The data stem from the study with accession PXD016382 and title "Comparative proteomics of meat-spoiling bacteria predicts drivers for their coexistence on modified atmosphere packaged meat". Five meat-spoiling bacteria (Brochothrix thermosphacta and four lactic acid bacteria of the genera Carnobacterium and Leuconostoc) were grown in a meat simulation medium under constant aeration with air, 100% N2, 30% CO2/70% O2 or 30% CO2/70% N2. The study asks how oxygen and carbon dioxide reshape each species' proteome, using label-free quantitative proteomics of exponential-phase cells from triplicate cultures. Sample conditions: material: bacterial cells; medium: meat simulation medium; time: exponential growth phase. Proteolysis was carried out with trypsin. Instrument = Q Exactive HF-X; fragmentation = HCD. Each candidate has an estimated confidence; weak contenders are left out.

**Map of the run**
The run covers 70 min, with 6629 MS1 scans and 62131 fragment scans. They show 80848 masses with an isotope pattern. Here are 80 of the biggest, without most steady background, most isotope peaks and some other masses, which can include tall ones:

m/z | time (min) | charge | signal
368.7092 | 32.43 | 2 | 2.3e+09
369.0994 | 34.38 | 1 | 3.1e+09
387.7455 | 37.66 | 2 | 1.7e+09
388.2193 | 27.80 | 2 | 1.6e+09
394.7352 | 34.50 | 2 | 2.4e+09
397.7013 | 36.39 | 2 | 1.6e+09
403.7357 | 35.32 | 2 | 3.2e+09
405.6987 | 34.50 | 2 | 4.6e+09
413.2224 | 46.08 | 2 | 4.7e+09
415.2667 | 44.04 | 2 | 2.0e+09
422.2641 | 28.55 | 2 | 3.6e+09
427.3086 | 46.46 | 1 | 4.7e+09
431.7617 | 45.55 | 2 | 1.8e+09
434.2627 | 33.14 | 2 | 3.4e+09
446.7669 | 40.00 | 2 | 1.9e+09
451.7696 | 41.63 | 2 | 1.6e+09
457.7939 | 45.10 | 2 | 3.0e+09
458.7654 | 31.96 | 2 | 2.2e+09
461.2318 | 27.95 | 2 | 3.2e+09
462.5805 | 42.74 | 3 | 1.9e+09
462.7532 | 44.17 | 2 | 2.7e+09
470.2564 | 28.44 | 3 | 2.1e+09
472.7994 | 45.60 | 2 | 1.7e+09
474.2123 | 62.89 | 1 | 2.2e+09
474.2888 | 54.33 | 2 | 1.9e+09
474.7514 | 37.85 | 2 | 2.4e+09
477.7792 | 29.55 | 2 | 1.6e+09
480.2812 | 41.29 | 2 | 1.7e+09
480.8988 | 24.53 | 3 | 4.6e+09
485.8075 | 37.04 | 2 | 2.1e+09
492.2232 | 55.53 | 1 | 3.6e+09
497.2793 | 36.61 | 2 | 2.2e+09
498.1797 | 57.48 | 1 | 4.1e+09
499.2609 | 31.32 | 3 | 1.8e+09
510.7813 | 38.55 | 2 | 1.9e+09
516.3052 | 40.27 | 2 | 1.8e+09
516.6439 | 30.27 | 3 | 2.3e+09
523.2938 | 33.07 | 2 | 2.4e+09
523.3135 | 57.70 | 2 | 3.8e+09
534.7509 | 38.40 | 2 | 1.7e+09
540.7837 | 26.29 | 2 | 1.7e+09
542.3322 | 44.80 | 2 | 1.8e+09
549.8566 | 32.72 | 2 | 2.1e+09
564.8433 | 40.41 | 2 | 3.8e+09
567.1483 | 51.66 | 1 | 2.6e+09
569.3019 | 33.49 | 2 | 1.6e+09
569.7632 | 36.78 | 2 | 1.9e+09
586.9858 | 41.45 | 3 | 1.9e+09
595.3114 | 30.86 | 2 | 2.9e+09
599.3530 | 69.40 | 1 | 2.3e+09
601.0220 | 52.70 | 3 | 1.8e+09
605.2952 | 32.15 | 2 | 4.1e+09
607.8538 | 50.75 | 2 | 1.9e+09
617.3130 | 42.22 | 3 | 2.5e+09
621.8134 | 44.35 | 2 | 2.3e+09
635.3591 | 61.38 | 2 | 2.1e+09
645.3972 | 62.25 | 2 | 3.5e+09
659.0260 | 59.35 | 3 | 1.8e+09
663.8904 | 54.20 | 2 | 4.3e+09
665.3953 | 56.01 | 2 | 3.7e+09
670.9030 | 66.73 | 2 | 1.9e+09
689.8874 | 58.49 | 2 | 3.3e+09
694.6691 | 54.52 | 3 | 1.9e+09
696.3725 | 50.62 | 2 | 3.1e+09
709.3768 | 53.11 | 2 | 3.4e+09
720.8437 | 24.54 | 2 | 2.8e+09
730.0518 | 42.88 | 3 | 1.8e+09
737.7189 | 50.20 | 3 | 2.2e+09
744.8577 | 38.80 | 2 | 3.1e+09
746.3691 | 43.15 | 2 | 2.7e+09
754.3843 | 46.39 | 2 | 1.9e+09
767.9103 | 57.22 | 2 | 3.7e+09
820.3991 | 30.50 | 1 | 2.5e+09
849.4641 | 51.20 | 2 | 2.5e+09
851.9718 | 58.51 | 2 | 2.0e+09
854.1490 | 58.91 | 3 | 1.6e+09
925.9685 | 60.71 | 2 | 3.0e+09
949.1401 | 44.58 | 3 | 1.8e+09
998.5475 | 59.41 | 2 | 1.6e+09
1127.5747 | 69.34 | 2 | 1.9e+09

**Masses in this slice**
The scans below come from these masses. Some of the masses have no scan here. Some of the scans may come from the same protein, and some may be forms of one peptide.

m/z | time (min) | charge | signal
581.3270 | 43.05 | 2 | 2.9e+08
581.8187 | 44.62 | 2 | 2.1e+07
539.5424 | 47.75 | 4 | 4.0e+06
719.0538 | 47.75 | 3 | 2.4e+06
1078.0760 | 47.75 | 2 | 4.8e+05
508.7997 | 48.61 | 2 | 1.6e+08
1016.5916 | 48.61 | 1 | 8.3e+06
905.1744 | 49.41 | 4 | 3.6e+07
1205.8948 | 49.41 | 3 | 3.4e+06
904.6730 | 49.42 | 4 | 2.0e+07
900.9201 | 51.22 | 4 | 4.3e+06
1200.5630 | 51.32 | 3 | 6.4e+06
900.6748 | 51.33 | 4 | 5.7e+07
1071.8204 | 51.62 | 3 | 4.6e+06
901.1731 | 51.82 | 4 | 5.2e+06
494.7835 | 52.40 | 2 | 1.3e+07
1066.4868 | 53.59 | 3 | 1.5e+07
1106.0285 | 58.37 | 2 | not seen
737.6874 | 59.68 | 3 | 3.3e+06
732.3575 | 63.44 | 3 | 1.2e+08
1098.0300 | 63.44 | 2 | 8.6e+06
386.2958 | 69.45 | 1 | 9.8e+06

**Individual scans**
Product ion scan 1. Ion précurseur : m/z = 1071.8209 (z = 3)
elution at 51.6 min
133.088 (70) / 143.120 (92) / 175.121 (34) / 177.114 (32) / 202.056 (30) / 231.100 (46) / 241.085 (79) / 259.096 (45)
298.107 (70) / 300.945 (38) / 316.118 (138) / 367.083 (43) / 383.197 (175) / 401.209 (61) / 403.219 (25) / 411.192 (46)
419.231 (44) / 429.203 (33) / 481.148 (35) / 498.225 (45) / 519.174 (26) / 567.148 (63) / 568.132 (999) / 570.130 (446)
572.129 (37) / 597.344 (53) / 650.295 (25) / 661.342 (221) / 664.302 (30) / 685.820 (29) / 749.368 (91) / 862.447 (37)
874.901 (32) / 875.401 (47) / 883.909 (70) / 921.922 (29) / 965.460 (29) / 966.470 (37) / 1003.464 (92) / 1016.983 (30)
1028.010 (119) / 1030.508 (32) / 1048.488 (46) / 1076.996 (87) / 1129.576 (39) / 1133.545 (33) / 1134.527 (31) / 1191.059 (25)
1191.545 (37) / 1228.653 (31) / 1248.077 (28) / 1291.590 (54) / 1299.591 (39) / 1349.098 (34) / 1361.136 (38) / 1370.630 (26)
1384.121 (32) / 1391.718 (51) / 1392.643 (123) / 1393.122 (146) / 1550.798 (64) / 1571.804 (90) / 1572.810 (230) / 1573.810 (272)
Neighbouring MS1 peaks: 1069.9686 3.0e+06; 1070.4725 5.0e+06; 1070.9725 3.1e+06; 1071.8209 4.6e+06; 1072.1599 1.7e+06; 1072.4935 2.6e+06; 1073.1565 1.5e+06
Fragment annotation: 175.121 y1 | 661.342 y5 | 1048.488 y9 | 1299.591 y12 | 650.295 y12++ | 1370.630 y13 | 685.820 y13++ | 921.922 y17++ | 1003.464 y18++ | 1076.996 y19++ | 1133.545 y20++ | 1191.059 y21++ | 1248.077 y22++ | 1291.590 y23++ | 1349.098 y24++ | 259.096 b2 | 316.118 b3 | 429.203 b4 | 597.344 y5-CH4SO | 1384.121 y25-NH3++ | 241.085 b2-H2O | 298.107 b3-H2O | 411.192 b4-H2O | 498.225 b5-H2O | 231.100 a2 | 401.209 a4
Assignment: EEGISDSNDLFYEETLAGGHGTNDPEM(+15.99)LR at M+1
Assignment confidence: high, 98%
Competing matches: -
Protein: Flavocytochrome c (RAK27_07835, A0AAW9K2B2)

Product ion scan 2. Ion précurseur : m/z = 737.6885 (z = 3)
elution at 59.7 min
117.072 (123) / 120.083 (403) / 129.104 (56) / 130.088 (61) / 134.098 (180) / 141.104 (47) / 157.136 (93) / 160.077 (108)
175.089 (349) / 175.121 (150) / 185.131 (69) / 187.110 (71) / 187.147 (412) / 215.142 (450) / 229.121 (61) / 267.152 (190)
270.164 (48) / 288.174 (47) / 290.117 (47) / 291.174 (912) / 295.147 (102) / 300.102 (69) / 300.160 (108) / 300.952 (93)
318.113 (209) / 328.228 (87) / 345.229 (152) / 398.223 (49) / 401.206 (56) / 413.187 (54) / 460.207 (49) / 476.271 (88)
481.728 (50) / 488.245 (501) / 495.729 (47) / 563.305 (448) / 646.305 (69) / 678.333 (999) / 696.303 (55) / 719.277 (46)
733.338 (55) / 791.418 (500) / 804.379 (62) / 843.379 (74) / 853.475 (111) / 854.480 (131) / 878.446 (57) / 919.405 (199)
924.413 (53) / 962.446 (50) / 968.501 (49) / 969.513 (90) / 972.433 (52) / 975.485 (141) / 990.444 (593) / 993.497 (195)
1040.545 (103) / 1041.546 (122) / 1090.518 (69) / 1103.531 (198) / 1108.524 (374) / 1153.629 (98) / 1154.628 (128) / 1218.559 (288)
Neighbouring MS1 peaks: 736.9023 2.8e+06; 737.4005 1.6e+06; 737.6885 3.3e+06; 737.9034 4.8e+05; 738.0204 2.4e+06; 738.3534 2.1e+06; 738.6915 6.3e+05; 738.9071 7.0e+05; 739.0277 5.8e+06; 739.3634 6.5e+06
Fragment annotation: 175.121 y1 | 345.229 y3 | 476.271 y4 | 563.305 y5 | 678.333 y6 | 791.418 y7 | 993.497 y8 | 1108.524 y9 | 295.147 b2 | 646.305 b5 | 733.338 b6 | 804.379 b7 | 919.405 b8 | 460.207 b8++ | 990.444 b9 | 495.729 b9++ | 1103.531 b10 | 1218.559 b11 | 975.485 y8-H2O | 488.245 y8-H2O++ | 1090.518 y9-H2O | 972.433 b9-H2O | 267.152 a2 | 962.446 a9 | 157.136 int. AI-CO | 185.131 int. AI | 229.121 int. ID | 290.117 int. DW(+15.99)-CO | 300.160 int. DAI | 318.113 int. DW(+15.99) | 120.083 F immonium
Assignment: FFVDHSADAIDW(+15.99)LDSMGIR
Assignment confidence: high, 99%
Competing matches: -
Protein: Flavocytochrome c (RAK27_07835, A0AAW9K2B2)

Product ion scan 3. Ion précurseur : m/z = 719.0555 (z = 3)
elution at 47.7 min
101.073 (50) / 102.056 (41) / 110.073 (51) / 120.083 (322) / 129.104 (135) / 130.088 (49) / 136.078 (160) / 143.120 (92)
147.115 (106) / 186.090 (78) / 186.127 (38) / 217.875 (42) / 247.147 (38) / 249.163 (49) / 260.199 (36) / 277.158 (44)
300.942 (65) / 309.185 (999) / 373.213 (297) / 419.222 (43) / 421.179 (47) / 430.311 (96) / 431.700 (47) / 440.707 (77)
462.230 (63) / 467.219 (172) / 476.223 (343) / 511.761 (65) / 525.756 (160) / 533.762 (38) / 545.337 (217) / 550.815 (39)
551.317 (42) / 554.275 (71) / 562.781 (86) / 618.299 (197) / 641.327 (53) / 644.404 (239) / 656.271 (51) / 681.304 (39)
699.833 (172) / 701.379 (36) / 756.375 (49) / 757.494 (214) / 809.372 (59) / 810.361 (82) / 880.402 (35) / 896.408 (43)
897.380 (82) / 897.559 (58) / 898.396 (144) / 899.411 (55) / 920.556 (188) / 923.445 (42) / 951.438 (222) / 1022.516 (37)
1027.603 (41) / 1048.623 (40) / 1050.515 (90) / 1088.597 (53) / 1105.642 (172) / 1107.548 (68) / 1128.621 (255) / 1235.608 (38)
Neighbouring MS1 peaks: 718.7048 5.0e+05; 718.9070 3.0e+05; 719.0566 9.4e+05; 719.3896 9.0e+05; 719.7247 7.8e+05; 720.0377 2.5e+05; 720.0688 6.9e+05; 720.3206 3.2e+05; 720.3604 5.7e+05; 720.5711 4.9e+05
Fragment annotation: 147.115 y1 | 260.199 y2 | 430.311 y4 | 545.337 y5 | 644.404 y6 | 757.494 y7 | 920.556 y8 | 1048.623 y9 | 1105.642 y10 | 880.402 b8 | 440.707 b8++ | 951.438 b9 | 476.223 b9++ | 1050.515 b10 | 525.756 b10++ | 554.275 b11++ | 1235.608 b12 | 618.299 b12++ | 699.833 b13++ | 756.375 b14++ | 129.104 y1-H2O | 130.088 y1-NH3 | 431.700 b8-H2O++ | 467.219 b9-H2O++ | 923.445 a9 | 1022.516 a10 | 186.090 int. GQ | 249.163 int. YL-CO | 277.158 int. YL | 101.073 Q immonium | 102.056 E immonium | 110.073 H immonium | 136.078 Y immonium
Assignment: THRPEDGSAVGQYLVN(+0.98)GLIK
Assignment confidence: high, 98%
Competing matches: -
Protein: Flavocytochrome c (RAK27_07835, A0AAW9K2B2)

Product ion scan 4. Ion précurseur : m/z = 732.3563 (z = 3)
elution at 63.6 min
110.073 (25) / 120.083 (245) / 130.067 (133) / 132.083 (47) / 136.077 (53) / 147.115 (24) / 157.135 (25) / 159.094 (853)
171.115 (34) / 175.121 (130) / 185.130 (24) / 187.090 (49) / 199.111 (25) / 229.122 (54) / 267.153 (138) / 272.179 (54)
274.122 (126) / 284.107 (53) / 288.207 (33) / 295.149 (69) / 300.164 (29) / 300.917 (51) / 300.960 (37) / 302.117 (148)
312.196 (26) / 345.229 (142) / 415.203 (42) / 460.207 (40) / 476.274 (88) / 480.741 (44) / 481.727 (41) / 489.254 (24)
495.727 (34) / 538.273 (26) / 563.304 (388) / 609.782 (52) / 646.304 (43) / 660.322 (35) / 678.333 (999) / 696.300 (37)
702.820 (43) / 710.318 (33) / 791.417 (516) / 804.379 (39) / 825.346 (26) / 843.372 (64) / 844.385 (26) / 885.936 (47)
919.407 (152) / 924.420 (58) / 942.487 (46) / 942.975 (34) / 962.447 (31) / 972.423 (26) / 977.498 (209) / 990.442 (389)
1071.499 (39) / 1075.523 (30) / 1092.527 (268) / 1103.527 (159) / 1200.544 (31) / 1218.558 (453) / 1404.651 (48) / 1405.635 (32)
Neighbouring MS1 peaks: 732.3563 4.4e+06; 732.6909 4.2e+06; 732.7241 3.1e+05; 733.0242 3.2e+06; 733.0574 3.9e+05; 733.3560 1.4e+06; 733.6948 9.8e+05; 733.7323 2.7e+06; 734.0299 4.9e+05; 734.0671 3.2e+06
Relative to scan 2, this peptide measures about 16.00 Da lighter. The peaks in common include that scan's b10, b11, y1, y3, y4, y5, y6 and y7. Moved by the same mass: that scan's y8 to 977.498, y9 to 1092.527.
Fragment annotation: 175.121 y1 | 288.207 y2 | 345.229 y3 | 476.274 y4 | 563.304 y5 | 678.333 y6 | 791.417 y7 | 977.498 y8 | 489.254 y8++ | 1092.527 y9 | 295.149 b2 | 646.304 b5 | 804.379 b7 | 919.407 b8 | 460.207 b8++ | 990.442 b9 | 495.727 b9++ | 1103.527 b10 | 1218.558 b11 | 609.782 b11++ | 1404.651 b12 | 702.820 b12++ | 660.322 y6-H2O | 480.741 y8-NH3++ | 1200.544 b11-H2O | 267.153 a2 | 962.447 a9 | 157.135 int. AI-CO | 171.115 int. GI | 185.130 int. AI | 229.122 int. ID | 274.122 int. DW-CO | 302.117 int. DW | 415.203 int. IDW | 110.073 H immonium | 120.083 F immonium | 159.094 W immonium
Assignment: FFVDHSADAIDWLDSMGIR
Assignment confidence: high, 99%
Competing matches: -
Protein: Flavocytochrome c (RAK27_07835, A0AAW9K2B2)

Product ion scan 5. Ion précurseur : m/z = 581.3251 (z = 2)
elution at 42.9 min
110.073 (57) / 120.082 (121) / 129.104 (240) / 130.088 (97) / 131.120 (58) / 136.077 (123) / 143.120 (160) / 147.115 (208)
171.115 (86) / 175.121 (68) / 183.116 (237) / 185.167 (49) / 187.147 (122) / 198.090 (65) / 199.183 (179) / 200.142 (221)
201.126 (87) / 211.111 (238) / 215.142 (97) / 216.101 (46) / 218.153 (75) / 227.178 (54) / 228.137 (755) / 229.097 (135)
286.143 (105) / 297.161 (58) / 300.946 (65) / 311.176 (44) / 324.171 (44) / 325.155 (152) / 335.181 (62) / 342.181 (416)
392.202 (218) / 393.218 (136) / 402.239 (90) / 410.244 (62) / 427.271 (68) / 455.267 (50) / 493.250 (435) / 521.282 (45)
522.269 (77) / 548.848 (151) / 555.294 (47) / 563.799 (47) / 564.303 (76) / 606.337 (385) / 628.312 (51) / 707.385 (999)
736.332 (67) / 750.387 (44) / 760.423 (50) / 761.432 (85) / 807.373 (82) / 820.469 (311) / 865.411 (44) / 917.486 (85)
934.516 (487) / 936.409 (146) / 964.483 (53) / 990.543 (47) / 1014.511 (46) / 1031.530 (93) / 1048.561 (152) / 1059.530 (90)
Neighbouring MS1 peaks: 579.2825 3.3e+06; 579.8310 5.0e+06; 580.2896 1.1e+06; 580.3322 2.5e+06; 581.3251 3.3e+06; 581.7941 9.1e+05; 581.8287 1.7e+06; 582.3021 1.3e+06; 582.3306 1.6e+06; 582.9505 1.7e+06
Fragment annotation: 147.115 y1 | 335.181 y3 | 392.202 y4 | 493.250 y5 | 606.337 y6 | 707.385 y7 | 820.469 y8 | 934.516 y9 | 1048.561 y10 | 228.137 b2 | 342.181 b3 | 455.267 b4 | 129.104 y1-H2O | 130.088 y1-NH3 | 917.486 y9-NH3 | 1031.530 y10-NH3 | 211.111 b2-NH3 | 324.171 b3-H2O | 325.155 b3-NH3 | 200.142 a2 | 427.271 a4 | 187.147 int. LT-CO | 198.090 int. TGG-H2O | 215.142 int. LT | 216.101 int. TGG | 229.097 int. NN
Assignment: LNNLTITGGMK
Assignment confidence: medium, 70%
Competing matches: LNNITITGGMK, very low, 30%
Mass alone cannot separate the I and L versions.
Protein: Flavocytochrome c (RAK27_07835, A0AAW9K2B2)

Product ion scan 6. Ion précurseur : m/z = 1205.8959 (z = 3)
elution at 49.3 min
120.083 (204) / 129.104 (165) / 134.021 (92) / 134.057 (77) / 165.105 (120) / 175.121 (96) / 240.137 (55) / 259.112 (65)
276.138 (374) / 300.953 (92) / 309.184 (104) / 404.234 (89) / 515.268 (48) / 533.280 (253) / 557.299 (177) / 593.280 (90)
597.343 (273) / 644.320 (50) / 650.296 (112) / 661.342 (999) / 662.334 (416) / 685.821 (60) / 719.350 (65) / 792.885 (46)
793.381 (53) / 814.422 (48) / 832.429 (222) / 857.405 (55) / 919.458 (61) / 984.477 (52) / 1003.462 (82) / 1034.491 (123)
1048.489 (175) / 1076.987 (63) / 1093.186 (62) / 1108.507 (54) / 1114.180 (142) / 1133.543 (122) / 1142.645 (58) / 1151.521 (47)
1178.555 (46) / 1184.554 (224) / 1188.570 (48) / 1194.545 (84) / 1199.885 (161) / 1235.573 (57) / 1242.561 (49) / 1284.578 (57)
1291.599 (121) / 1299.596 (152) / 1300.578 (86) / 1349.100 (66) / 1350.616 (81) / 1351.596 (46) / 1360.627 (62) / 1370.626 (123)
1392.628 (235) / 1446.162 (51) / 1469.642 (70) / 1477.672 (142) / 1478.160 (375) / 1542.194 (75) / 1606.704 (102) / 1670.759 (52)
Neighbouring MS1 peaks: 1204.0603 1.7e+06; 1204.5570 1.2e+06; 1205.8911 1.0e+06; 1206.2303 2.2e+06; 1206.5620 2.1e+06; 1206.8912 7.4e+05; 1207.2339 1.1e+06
Fragment annotation: 175.121 y1 | 661.342 y5 | 1048.489 y9 | 593.280 y10++ | 1242.561 y11 | 1299.596 y12 | 650.296 y12++ | 1370.626 y13 | 685.821 y13++ | 792.885 y15++ | 857.405 y16++ | 1003.462 y18++ | 1076.987 y19++ | 1133.543 y20++ | 1291.599 y23++ | 1349.100 y24++ | 1392.628 y25++ | 1477.672 y27++ | 1542.194 y28++ | 1606.704 y29++ | 1670.759 y30++ | 1114.180 y30+++ | 276.138 b2 | 404.234 b3 | 533.280 b4 | 662.334 b5 | 719.350 b6 | 832.429 b7 | 919.458 b8 | 1034.491 b9 | 1235.573 b11 | 1350.616 b12 | 1284.578 b23++ | 1478.160 b27++ | 597.343 y5-CH4SO | 1360.627 y25-CH4SO++ | 259.112 b2-NH3 | 515.268 b4-H2O | 644.320 b5-H2O | 814.422 b7-H2O | 1178.555 b21-H2O++ | 1469.642 b27-NH3++ | 1184.554 prec-CH4SO+++ | 1199.885 prec-H2O+++ | 120.083 F immonium | 793.381 y15++ isotope
Assignment: FQKEEGISDSNDLFYEETLAGGHGTNDPEM(+15.99)LR
Assignment confidence: high, 99%
Competing matches: -
Protein: Flavocytochrome c (RAK27_07835, A0AAW9K2B2)

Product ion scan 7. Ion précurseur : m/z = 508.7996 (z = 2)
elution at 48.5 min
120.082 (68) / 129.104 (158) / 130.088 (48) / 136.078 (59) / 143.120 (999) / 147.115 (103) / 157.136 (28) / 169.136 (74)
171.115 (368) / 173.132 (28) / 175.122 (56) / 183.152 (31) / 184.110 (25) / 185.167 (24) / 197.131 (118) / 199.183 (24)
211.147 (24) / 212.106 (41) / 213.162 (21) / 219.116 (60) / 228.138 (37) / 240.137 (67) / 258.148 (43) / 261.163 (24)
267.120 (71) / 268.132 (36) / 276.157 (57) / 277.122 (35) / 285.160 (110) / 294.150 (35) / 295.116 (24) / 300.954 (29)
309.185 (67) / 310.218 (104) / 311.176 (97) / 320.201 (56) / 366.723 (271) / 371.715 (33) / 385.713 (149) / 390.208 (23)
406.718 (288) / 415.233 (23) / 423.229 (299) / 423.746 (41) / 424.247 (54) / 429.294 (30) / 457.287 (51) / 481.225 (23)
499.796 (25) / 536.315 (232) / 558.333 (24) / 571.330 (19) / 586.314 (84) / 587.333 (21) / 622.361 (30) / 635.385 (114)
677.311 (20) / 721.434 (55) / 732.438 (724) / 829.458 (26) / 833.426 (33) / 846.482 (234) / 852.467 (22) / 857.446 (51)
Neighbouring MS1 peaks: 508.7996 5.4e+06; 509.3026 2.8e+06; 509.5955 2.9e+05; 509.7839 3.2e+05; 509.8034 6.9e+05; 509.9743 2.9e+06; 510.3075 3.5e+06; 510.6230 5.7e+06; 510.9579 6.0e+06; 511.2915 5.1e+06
Fragment annotation: 147.115 y1 | 276.157 y2 | 423.229 y3 | 536.315 y4 | 635.385 y5 | 732.438 y6 | 366.723 y6++ | 846.482 y7 | 423.746 y7++ | 171.115 b2 | 285.160 b3 | 129.104 y1-H2O | 130.088 y1-NH3 | 258.148 y2-H2O | 829.458 y7-NH3 | 415.233 y7-NH3++ | 268.132 b3-NH3 | 852.467 b8-H2O | 143.120 a2 | 499.796 prec-H2O++ | 169.136 int. PV-CO | 184.110 int. NP-CO | 185.167 int. VI-CO | 197.131 int. PV | 212.106 int. NP | 213.162 int. VI | 228.138 int. LN | 261.163 int. IF | 277.122 int. FE | 310.218 int. PVI | 311.176 int. NPV | 390.208 int. IFE | 457.287 int. PVIF | 120.082 F immonium
Assignment: GLNPVIFEK
Assignment confidence: high, 99%
Competing matches: -
Protein: Flavocytochrome c (RAK27_07835, A0AAW9K2B2)

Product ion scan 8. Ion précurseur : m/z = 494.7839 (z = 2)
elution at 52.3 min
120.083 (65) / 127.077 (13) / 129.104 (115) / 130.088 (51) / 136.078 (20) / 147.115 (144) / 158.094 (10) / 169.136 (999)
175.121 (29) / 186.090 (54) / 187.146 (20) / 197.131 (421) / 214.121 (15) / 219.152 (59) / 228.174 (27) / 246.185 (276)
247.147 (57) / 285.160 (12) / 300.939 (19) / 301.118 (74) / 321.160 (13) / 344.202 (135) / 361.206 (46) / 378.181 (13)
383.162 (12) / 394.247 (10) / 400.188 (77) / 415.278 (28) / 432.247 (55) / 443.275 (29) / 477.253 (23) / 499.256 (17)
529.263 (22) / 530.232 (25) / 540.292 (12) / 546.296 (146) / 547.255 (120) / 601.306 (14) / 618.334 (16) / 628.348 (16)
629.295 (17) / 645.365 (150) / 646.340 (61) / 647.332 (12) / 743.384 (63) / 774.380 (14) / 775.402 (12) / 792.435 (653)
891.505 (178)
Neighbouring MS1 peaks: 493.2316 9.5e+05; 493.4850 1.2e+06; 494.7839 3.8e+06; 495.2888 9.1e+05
Fragment annotation: 147.115 y1 | 246.185 y2 | 432.247 y4 | 546.296 y5 | 645.365 y6 | 792.435 y7 | 891.505 y8 | 197.131 b2 | 344.202 b3 | 443.275 b4 | 628.348 b6 | 743.384 b7 | 129.104 y1-H2O | 130.088 y1-NH3 | 228.174 y2-H2O | 529.263 y5-NH3 | 775.402 y7-NH3 | 540.292 b5-NH3 | 169.136 a2 | 415.278 a4 | 158.094 int. NA-CO | 186.090 int. NA | 214.121 int. VN | 219.152 int. VF-CO | 247.147 int. VF | 285.160 int. VNA | 301.118 int. NAD | 400.188 int. VNAD | 120.083 F immonium
Assignment: PVFVNADVK
Assignment confidence: high, 99%
Competing matches: -
Protein: Flavocytochrome c (RAK27_07835, A0AAW9K2B2)

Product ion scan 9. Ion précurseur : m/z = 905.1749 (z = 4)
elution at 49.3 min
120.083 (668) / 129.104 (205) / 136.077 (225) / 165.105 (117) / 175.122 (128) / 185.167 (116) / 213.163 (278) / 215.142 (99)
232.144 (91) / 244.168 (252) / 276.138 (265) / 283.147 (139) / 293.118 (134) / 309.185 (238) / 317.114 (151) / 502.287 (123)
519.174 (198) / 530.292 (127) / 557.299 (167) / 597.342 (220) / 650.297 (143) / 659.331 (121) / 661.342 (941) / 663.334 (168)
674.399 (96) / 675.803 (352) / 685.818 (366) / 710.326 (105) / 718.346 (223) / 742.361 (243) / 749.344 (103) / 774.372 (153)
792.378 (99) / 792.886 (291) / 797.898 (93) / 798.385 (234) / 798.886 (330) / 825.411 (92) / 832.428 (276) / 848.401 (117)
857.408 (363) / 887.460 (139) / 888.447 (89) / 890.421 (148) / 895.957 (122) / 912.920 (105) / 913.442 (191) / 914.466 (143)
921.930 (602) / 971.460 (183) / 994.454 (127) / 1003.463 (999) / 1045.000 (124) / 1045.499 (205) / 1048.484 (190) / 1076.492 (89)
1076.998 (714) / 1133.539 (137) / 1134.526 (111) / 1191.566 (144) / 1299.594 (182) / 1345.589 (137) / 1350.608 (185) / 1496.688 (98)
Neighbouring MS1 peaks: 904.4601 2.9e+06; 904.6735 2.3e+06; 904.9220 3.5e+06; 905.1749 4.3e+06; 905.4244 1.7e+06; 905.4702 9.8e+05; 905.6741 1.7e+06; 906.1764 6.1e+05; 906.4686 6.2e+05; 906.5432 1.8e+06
Fragment annotation: 175.122 y1 | 661.342 y5 | 890.421 y7 | 1048.484 y9 | 1299.594 y12 | 650.297 y12++ | 685.818 y13++ | 742.361 y14++ | 792.886 y15++ | 857.408 y16++ | 921.930 y17++ | 1003.463 y18++ | 1076.998 y19++ | 1133.539 y20++ | 276.138 b2 | 832.428 b7 | 1350.608 b12 | 675.803 b12++ | 597.342 y5-CH4SO | 825.411 y16-CH4SO++ | 848.401 y16-H2O++ | 912.920 y17-H2O++ | 971.460 y18-CH4SO++ | 994.454 y18-H2O++ | 1045.000 y19-CH4SO++ | 215.142 int. TL | 293.118 int. YE | 317.114 int. DSN | 120.083 F immonium | 136.077 Y immonium | 1045.499 y19-CH4SO++ isotope
Assignment: FQKEEGISDSNDLFYEETLAGGHGTNDPEM(+15.99)LR at M+2
Assignment confidence: fairly high, 90%
Competing matches: -
Protein: Flavocytochrome c (RAK27_07835, A0AAW9K2B2)

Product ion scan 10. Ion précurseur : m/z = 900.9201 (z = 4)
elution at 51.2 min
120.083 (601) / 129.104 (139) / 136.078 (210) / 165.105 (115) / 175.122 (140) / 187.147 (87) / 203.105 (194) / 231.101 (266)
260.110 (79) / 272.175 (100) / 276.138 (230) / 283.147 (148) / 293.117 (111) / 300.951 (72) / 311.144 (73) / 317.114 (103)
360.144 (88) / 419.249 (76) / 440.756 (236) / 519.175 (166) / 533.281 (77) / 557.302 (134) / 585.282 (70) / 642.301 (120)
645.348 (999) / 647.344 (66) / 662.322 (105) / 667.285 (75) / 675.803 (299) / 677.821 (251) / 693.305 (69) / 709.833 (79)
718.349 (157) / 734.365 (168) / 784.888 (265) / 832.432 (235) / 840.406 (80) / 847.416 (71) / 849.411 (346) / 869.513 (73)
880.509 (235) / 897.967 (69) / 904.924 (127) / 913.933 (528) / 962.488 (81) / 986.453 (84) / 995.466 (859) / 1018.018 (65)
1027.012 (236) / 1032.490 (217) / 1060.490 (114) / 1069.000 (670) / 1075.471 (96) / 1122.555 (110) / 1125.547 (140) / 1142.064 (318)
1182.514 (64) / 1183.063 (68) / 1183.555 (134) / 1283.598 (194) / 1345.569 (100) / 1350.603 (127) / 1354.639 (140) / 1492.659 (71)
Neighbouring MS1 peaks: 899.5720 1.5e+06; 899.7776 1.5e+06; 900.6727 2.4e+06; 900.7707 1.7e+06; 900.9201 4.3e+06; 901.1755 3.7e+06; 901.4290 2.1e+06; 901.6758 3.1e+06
Fragment annotation: 175.122 y1 | 419.249 y3 | 645.348 y5 | 1032.490 y9 | 585.282 y10++ | 1283.598 y12 | 642.301 y12++ | 1354.639 y13 | 677.821 y13++ | 734.365 y14++ | 784.888 y15++ | 849.411 y16++ | 913.933 y17++ | 995.466 y18++ | 1069.000 y19++ | 1125.547 y20++ | 1183.063 y21++ | 276.138 b2 | 533.281 b4 | 662.322 b5 | 832.432 b7 | 1350.603 b12 | 675.803 b12++ | 840.406 y16-H2O++ | 904.924 y17-H2O++ | 986.453 y18-H2O++ | 1060.490 y19-NH3++ | 667.285 b12-NH3++ | 203.105 int. ET-CO | 231.101 int. ET | 283.147 int. FY-CO | 293.117 int. YE | 311.144 int. FY | 317.114 int. DSN | 360.144 int. EET | 120.083 F immonium | 136.078 Y immonium | 1183.555 y21++ isotope
Assignment: FQKEEGISDSNDLFYEETLAGGHGTNDPEMLR at M+1
Assignment confidence: fairly high, 95%
Competing matches: -
Protein: Flavocytochrome c (RAK27_07835, A0AAW9K2B2)

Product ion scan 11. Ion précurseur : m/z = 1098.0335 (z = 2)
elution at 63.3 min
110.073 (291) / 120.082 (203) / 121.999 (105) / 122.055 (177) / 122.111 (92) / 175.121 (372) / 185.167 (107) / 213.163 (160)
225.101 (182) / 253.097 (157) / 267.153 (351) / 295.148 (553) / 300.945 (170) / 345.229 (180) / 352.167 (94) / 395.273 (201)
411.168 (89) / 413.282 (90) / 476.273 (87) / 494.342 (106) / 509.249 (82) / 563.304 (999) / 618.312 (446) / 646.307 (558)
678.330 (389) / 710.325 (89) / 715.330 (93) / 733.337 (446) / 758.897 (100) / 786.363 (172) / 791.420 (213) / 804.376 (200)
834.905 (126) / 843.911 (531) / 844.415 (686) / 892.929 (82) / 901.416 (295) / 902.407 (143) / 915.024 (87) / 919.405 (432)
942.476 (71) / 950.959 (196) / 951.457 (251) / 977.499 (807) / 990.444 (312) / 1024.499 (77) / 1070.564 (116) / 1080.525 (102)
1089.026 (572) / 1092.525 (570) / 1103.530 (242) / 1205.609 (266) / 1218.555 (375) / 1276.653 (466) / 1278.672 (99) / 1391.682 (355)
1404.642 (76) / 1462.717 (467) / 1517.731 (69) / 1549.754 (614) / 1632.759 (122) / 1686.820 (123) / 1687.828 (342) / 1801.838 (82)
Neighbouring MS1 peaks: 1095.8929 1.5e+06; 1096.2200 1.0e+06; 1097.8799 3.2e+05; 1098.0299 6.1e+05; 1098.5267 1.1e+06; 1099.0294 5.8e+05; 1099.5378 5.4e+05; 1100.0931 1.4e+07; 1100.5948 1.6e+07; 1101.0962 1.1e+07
The same neutral mass as scan 4, at another charge and at about the same time. Shared peaks include scan 4's y1, y3, y4, y5, y6, y7, y8 and y9.
Fragment annotation: 175.121 y1 | 345.229 y3 | 476.273 y4 | 563.304 y5 | 678.330 y6 | 791.420 y7 | 977.499 y8 | 1092.525 y9 | 1205.609 y10 | 1276.653 y11 | 1391.682 y12 | 1462.717 y13 | 1549.754 y14 | 1686.820 y15 | 843.911 y15++ | 1801.838 y16 | 901.416 y16++ | 950.959 y17++ | 1024.499 y18++ | 295.148 b2 | 509.249 b4 | 646.307 b5 | 733.337 b6 | 804.376 b7 | 919.405 b8 | 990.444 b9 | 1103.530 b10 | 1218.555 b11 | 1404.642 b12 | 1517.731 b13 | 1632.759 b14 | 834.905 y15-H2O++ | 715.330 b6-H2O | 786.363 b7-H2O | 267.153 a2 | 618.312 a5 | 1089.026 prec-H2O++ | 225.101 int. HS | 253.097 int. DH | 352.167 int. VDH | 411.168 int. DHSA | 110.073 H immonium | 120.082 F immonium | 844.415 y15++ isotope | 951.457 y17++ isotope
Assignment: FFVDHSADAIDWLDSMGIR
Assignment confidence: high, 99%
Competing matches: -
Protein: Flavocytochrome c (RAK27_07835, A0AAW9K2B2)

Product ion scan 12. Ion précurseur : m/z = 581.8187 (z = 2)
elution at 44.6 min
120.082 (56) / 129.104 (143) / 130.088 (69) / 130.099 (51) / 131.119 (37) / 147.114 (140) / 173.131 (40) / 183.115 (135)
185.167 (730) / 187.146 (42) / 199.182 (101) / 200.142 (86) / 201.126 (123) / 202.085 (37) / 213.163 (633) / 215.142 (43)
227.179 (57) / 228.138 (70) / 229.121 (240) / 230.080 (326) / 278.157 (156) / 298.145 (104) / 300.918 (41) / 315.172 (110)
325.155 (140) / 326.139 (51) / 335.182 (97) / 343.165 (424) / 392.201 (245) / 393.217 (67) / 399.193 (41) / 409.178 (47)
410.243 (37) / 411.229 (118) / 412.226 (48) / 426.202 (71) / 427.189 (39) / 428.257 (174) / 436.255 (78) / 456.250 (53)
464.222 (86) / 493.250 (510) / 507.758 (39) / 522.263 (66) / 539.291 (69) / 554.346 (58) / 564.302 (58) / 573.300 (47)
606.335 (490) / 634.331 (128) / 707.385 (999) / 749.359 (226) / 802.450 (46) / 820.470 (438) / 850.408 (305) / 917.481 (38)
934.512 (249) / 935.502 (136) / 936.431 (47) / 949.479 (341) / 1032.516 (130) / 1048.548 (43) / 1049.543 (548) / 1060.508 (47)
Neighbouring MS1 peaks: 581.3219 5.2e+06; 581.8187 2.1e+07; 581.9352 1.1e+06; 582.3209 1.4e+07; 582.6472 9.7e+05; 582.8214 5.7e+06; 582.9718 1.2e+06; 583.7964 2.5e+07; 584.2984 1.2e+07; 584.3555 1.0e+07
Fragment annotation: 147.114 y1 | 278.157 y2 | 335.182 y3 | 392.201 y4 | 493.250 y5 | 606.335 y6 | 707.385 y7 | 820.470 y8 | 934.512 y9 | 1049.543 y10 | 229.121 b2 | 343.165 b3 | 456.250 b4 | 129.104 y1-H2O | 130.088 y1-NH3 | 917.481 y9-NH3 | 1032.516 y10-NH3 | 325.155 b3-H2O | 326.139 b3-NH3 | 539.291 b5-H2O | 201.126 a2 | 315.172 a3 | 428.257 a4 | 573.300 prec-NH3++ | 187.146 int. LT-CO | 200.142 int. NL-CO | 202.085 int. N(+0.98)N-CO | 215.142 int. LT | 228.138 int. NL | 230.080 int. N(+0.98)N
Assignment: LN(+0.98)NLTITGGMK
Assignment confidence: medium, 65%
Competing matches: LN(+0.98)NITITGGMK, very low, 30%
Mass alone cannot separate the I and L versions.
Protein: Flavocytochrome c (RAK27_07835, A0AAW9K2B2)

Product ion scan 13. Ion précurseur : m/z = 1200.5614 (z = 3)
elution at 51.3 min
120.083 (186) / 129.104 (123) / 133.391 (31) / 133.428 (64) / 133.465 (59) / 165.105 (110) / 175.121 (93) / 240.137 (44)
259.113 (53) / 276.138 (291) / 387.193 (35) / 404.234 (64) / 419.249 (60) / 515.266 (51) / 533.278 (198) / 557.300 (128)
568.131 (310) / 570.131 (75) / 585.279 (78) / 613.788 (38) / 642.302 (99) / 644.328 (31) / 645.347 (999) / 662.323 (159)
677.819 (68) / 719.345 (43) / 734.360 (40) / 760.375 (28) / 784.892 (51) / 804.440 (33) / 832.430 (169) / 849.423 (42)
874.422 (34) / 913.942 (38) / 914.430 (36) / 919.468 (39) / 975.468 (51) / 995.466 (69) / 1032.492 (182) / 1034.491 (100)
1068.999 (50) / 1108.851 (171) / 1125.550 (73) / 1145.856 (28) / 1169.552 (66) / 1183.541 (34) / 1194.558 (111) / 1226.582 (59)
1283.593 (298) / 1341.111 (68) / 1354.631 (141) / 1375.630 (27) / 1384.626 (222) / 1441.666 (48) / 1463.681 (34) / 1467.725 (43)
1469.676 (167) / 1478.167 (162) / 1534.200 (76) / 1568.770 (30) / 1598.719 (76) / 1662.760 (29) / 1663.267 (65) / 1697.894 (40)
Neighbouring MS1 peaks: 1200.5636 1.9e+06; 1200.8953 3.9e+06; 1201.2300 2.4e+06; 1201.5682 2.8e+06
Compared with scan 6, this peptide measures about 16.00 Da lighter. Recurring here: that scan's b4, b5, b6, b7, b8, b9, b27++ and y1. Moved by the same mass, divided by the ion's charge: scan 6's y5 to 645.347, y9 to 1032.492, y10++ to 585.279, y11 to 1226.582, y12 to 1283.593.
Fragment annotation: 175.121 y1 | 419.249 y3 | 645.347 y5 | 760.375 y6 | 874.422 y7 | 975.468 y8 | 1032.492 y9 | 1169.552 y10 | 585.279 y10++ | 1226.582 y11 | 613.788 y11++ | 1283.593 y12 | 642.302 y12++ | 1354.631 y13 | 677.819 y13++ | 1467.725 y14 | 734.360 y14++ | 1568.770 y15 | 784.892 y15++ | 995.466 y18++ | 1068.999 y19++ | 1125.550 y20++ | 1341.111 y24++ | 1384.626 y25++ | 1469.676 y27++ | 1534.200 y28++ | 1598.719 y29++ | 1662.760 y30++ | 1108.851 y30+++ | 276.138 b2 | 404.234 b3 | 533.278 b4 | 662.323 b5 | 719.345 b6 | 832.430 b7 | 919.468 b8 | 1034.491 b9 | 1463.681 b13 | 1478.167 b27++ | 1375.630 y25-H2O++ | 259.113 b2-NH3 | 515.266 b4-H2O | 804.440 a7 | 1194.558 prec-H2O+++ | 387.193 int. KEE | 120.083 F immonium | 1663.267 y30++ isotope
Assignment: FQKEEGISDSNDLFYEETLAGGHGTNDPEMLR
Assignment confidence: high, 99%
Competing matches: -
Protein: Flavocytochrome c (RAK27_07835, A0AAW9K2B2)

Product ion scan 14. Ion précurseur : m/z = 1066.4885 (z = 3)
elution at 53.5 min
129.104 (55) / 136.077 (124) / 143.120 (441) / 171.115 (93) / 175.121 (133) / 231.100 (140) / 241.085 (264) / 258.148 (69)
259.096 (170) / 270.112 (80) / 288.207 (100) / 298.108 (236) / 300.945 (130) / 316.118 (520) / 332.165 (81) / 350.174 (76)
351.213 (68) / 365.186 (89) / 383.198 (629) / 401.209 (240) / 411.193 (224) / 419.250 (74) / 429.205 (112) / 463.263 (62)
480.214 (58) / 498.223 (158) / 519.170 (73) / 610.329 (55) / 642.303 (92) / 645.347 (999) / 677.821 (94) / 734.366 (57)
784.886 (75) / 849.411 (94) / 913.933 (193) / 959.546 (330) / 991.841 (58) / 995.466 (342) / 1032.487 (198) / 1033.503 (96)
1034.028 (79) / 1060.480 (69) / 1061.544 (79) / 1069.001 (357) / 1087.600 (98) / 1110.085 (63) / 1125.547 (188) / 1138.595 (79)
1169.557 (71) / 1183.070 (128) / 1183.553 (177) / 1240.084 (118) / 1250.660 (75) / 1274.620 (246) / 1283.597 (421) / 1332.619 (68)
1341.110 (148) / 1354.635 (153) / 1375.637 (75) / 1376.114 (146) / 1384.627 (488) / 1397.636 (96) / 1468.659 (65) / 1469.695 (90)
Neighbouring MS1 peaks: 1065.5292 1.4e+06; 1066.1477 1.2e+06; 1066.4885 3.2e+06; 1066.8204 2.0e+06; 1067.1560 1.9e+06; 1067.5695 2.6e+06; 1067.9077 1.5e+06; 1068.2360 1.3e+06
Fragment annotation: 175.121 y1 | 288.207 y2 | 419.250 y3 | 645.347 y5 | 1032.487 y9 | 1169.557 y10 | 1283.597 y12 | 642.303 y12++ | 1354.635 y13 | 677.821 y13++ | 734.366 y14++ | 784.886 y15++ | 849.411 y16++ | 913.933 y17++ | 995.466 y18++ | 1069.001 y19++ | 1125.547 y20++ | 1240.084 y22++ | 1341.110 y24++ | 1384.627 y25++ | 1469.695 y27++ | 259.096 b2 | 316.118 b3 | 429.205 b4 | 1376.114 y25-NH3++ | 241.085 b2-H2O | 298.108 b3-H2O | 411.193 b4-H2O | 498.223 b5-H2O | 231.100 a2 | 401.209 a4 | 1060.480 prec-NH3+++ | 143.120 int. GI-CO | 171.115 int. GI | 258.148 int. GIS | 136.077 Y immonium
Assignment: EEGISDSNDLFYEETLAGGHGTNDPEMLR at M+1
Assignment confidence: high, 99%
Competing matches: -
Protein: Flavocytochrome c (RAK27_07835, A0AAW9K2B2)

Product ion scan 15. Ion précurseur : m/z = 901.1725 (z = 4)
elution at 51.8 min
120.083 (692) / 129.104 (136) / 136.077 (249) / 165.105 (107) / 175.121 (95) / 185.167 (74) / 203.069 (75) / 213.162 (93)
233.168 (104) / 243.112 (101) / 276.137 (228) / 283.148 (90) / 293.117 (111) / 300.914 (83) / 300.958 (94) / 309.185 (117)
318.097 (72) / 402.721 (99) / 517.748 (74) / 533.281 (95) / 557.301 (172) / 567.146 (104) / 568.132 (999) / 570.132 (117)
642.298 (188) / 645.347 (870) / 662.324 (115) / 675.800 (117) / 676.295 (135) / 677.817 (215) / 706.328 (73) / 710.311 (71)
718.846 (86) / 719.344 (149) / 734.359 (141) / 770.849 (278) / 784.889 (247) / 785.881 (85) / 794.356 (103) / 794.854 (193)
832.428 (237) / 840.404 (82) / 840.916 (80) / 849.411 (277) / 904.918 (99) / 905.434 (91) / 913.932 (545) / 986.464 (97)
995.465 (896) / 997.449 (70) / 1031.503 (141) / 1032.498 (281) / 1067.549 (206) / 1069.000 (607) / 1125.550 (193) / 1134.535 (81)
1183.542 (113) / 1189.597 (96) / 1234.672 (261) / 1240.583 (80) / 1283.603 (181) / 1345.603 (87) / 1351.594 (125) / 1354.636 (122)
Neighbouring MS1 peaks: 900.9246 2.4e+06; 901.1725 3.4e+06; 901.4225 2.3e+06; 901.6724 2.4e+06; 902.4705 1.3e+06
Fragment annotation: 175.121 y1 | 645.347 y5 | 1032.498 y9 | 1283.603 y12 | 642.298 y12++ | 1354.636 y13 | 677.817 y13++ | 734.359 y14++ | 784.889 y15++ | 849.411 y16++ | 913.932 y17++ | 995.465 y18++ | 1069.000 y19++ | 1125.550 y20++ | 1240.583 y22++ | 276.137 b2 | 533.281 b4 | 662.324 b5 | 719.344 b6 | 832.428 b7 | 517.748 b9++ | 1351.594 b12 | 676.295 b12++ | 840.404 y16-H2O++ | 904.918 y17-H2O++ | 986.464 y18-H2O++ | 203.069 int. SD | 293.117 int. YE | 318.097 int. DSN(+0.98) | 120.083 F immonium | 136.077 Y immonium
Assignment: FQKEEGISDSN(+0.98)DLFYEETLAGGHGTNDPEMLR at M+1
Assignment confidence: medium, 80%
Competing matches: FQKEEGISDSNDLFYEETLAGGHGTNDPEMLR at M+2, very low, 5%
The 1 Da shift has two readings: isotope or deamidation.
Protein: Flavocytochrome c (RAK27_07835, A0AAW9K2B2)

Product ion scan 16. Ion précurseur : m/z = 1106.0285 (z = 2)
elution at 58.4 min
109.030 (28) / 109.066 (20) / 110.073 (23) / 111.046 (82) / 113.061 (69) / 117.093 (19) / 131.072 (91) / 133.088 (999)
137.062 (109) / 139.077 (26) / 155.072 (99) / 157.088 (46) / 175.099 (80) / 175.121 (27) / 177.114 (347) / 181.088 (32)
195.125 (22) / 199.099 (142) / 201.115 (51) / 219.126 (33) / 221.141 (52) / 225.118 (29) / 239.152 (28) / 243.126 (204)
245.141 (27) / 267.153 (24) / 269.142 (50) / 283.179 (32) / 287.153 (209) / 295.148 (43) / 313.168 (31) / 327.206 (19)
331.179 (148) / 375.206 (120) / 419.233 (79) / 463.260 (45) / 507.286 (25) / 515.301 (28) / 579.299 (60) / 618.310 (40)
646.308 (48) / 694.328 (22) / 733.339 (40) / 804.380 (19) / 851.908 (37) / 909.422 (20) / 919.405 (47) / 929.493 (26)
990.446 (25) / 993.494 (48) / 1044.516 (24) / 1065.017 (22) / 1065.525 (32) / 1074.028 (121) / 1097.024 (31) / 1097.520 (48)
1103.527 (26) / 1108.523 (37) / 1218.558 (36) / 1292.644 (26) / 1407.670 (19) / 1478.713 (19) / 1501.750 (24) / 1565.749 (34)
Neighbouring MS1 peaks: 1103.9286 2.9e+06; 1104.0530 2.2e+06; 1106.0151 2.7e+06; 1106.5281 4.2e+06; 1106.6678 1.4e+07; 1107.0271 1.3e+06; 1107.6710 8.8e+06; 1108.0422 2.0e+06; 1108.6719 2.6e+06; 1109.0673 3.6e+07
Same neutral mass as scan 2, at another charge. A modification may sit on another residue here, which would move the fragments between the two sites. The peaks in common include scan 2's b7, b8, b9, b10, b11, y1, y8 and y9.
Fragment annotation: 175.121 y1 | 579.299 y5 | 694.328 y6 | 993.494 y8 | 1108.523 y9 | 1292.644 y11 | 1407.670 y12 | 1478.713 y13 | 1565.749 y14 | 851.908 y15++ | 909.422 y16++ | 295.148 b2 | 646.308 b5 | 733.339 b6 | 804.380 b7 | 919.405 b8 | 990.446 b9 | 1103.527 b10 | 1218.558 b11 | 515.301 y5-CH4SO | 929.493 y8-CH4SO | 1501.750 y14-CH4SO | 267.153 a2 | 618.310 a5 | 1074.028 prec-CH4SO++ | 1097.024 prec-H2O++ | 1097.520 prec-NH3++ | 110.073 H immonium
Assignment: FFVDHSADAIDWLDSM(+15.99)GIR
Assignment confidence: high, 99%
Competing matches: -
Protein: Flavocytochrome c (RAK27_07835, A0AAW9K2B2)

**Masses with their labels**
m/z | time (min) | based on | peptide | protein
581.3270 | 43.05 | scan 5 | LNNLTITGGMK (I or L uncertain) | Flavocytochrome c (A0AAW9K2B2)
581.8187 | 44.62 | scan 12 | LN(+0.98)NLTITGGMK (I or L uncertain) | Flavocytochrome c (A0AAW9K2B2)
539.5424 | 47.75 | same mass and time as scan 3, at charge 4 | THRPEDGSAVGQYLVN(+0.98)GLIK | Flavocytochrome c (A0AAW9K2B2)
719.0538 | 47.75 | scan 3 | THRPEDGSAVGQYLVN(+0.98)GLIK | Flavocytochrome c (A0AAW9K2B2)
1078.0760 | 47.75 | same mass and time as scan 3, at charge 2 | THRPEDGSAVGQYLVN(+0.98)GLIK | Flavocytochrome c (A0AAW9K2B2)
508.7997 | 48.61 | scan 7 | GLNPVIFEK | Flavocytochrome c (A0AAW9K2B2)
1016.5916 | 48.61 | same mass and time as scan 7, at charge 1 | GLNPVIFEK | Flavocytochrome c (A0AAW9K2B2)
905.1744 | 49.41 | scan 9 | FQKEEGISDSNDLFYEETLAGGHGTNDPEM(+15.99)LR at M+2 | Flavocytochrome c (A0AAW9K2B2)
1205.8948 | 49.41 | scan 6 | FQKEEGISDSNDLFYEETLAGGHGTNDPEM(+15.99)LR | Flavocytochrome c (A0AAW9K2B2)
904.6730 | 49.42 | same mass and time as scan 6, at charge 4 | FQKEEGISDSNDLFYEETLAGGHGTNDPEM(+15.99)LR | Flavocytochrome c (A0AAW9K2B2)
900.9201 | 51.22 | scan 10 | FQKEEGISDSNDLFYEETLAGGHGTNDPEMLR at M+1 | Flavocytochrome c (A0AAW9K2B2)
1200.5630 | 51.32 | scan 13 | FQKEEGISDSNDLFYEETLAGGHGTNDPEMLR | Flavocytochrome c (A0AAW9K2B2)
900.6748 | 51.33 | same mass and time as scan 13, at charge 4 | FQKEEGISDSNDLFYEETLAGGHGTNDPEMLR | Flavocytochrome c (A0AAW9K2B2)
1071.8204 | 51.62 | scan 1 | EEGISDSNDLFYEETLAGGHGTNDPEM(+15.99)LR at M+1 | Flavocytochrome c (A0AAW9K2B2)
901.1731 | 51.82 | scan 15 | FQKEEGISDSN(+0.98)DLFYEETLAGGHGTNDPEMLR at M+1 (uncertain) | Flavocytochrome c (A0AAW9K2B2)
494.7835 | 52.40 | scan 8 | PVFVNADVK | Flavocytochrome c (A0AAW9K2B2)
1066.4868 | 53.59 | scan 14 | EEGISDSNDLFYEETLAGGHGTNDPEMLR at M+1 | Flavocytochrome c (A0AAW9K2B2)
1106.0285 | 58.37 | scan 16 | FFVDHSADAIDWLDSM(+15.99)GIR | Flavocytochrome c (A0AAW9K2B2)
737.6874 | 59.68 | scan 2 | FFVDHSADAIDW(+15.99)LDSMGIR | Flavocytochrome c (A0AAW9K2B2)
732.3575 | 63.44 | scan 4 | FFVDHSADAIDWLDSMGIR | Flavocytochrome c (A0AAW9K2B2)
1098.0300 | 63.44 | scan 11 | FFVDHSADAIDWLDSMGIR | Flavocytochrome c (A0AAW9K2B2)
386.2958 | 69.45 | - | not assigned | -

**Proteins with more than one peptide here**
- Scans 1, 2, 3, 4, 5, 6, 7, 8, 9, 10, 11, 12, 13, 14, 15 and 16: 7 peptides of Flavocytochrome c (RAK27_07835, A0AAW9K2B2). These scans cover residues 87-95, 117-178, 182-201 and 209-217 of its 510 residues.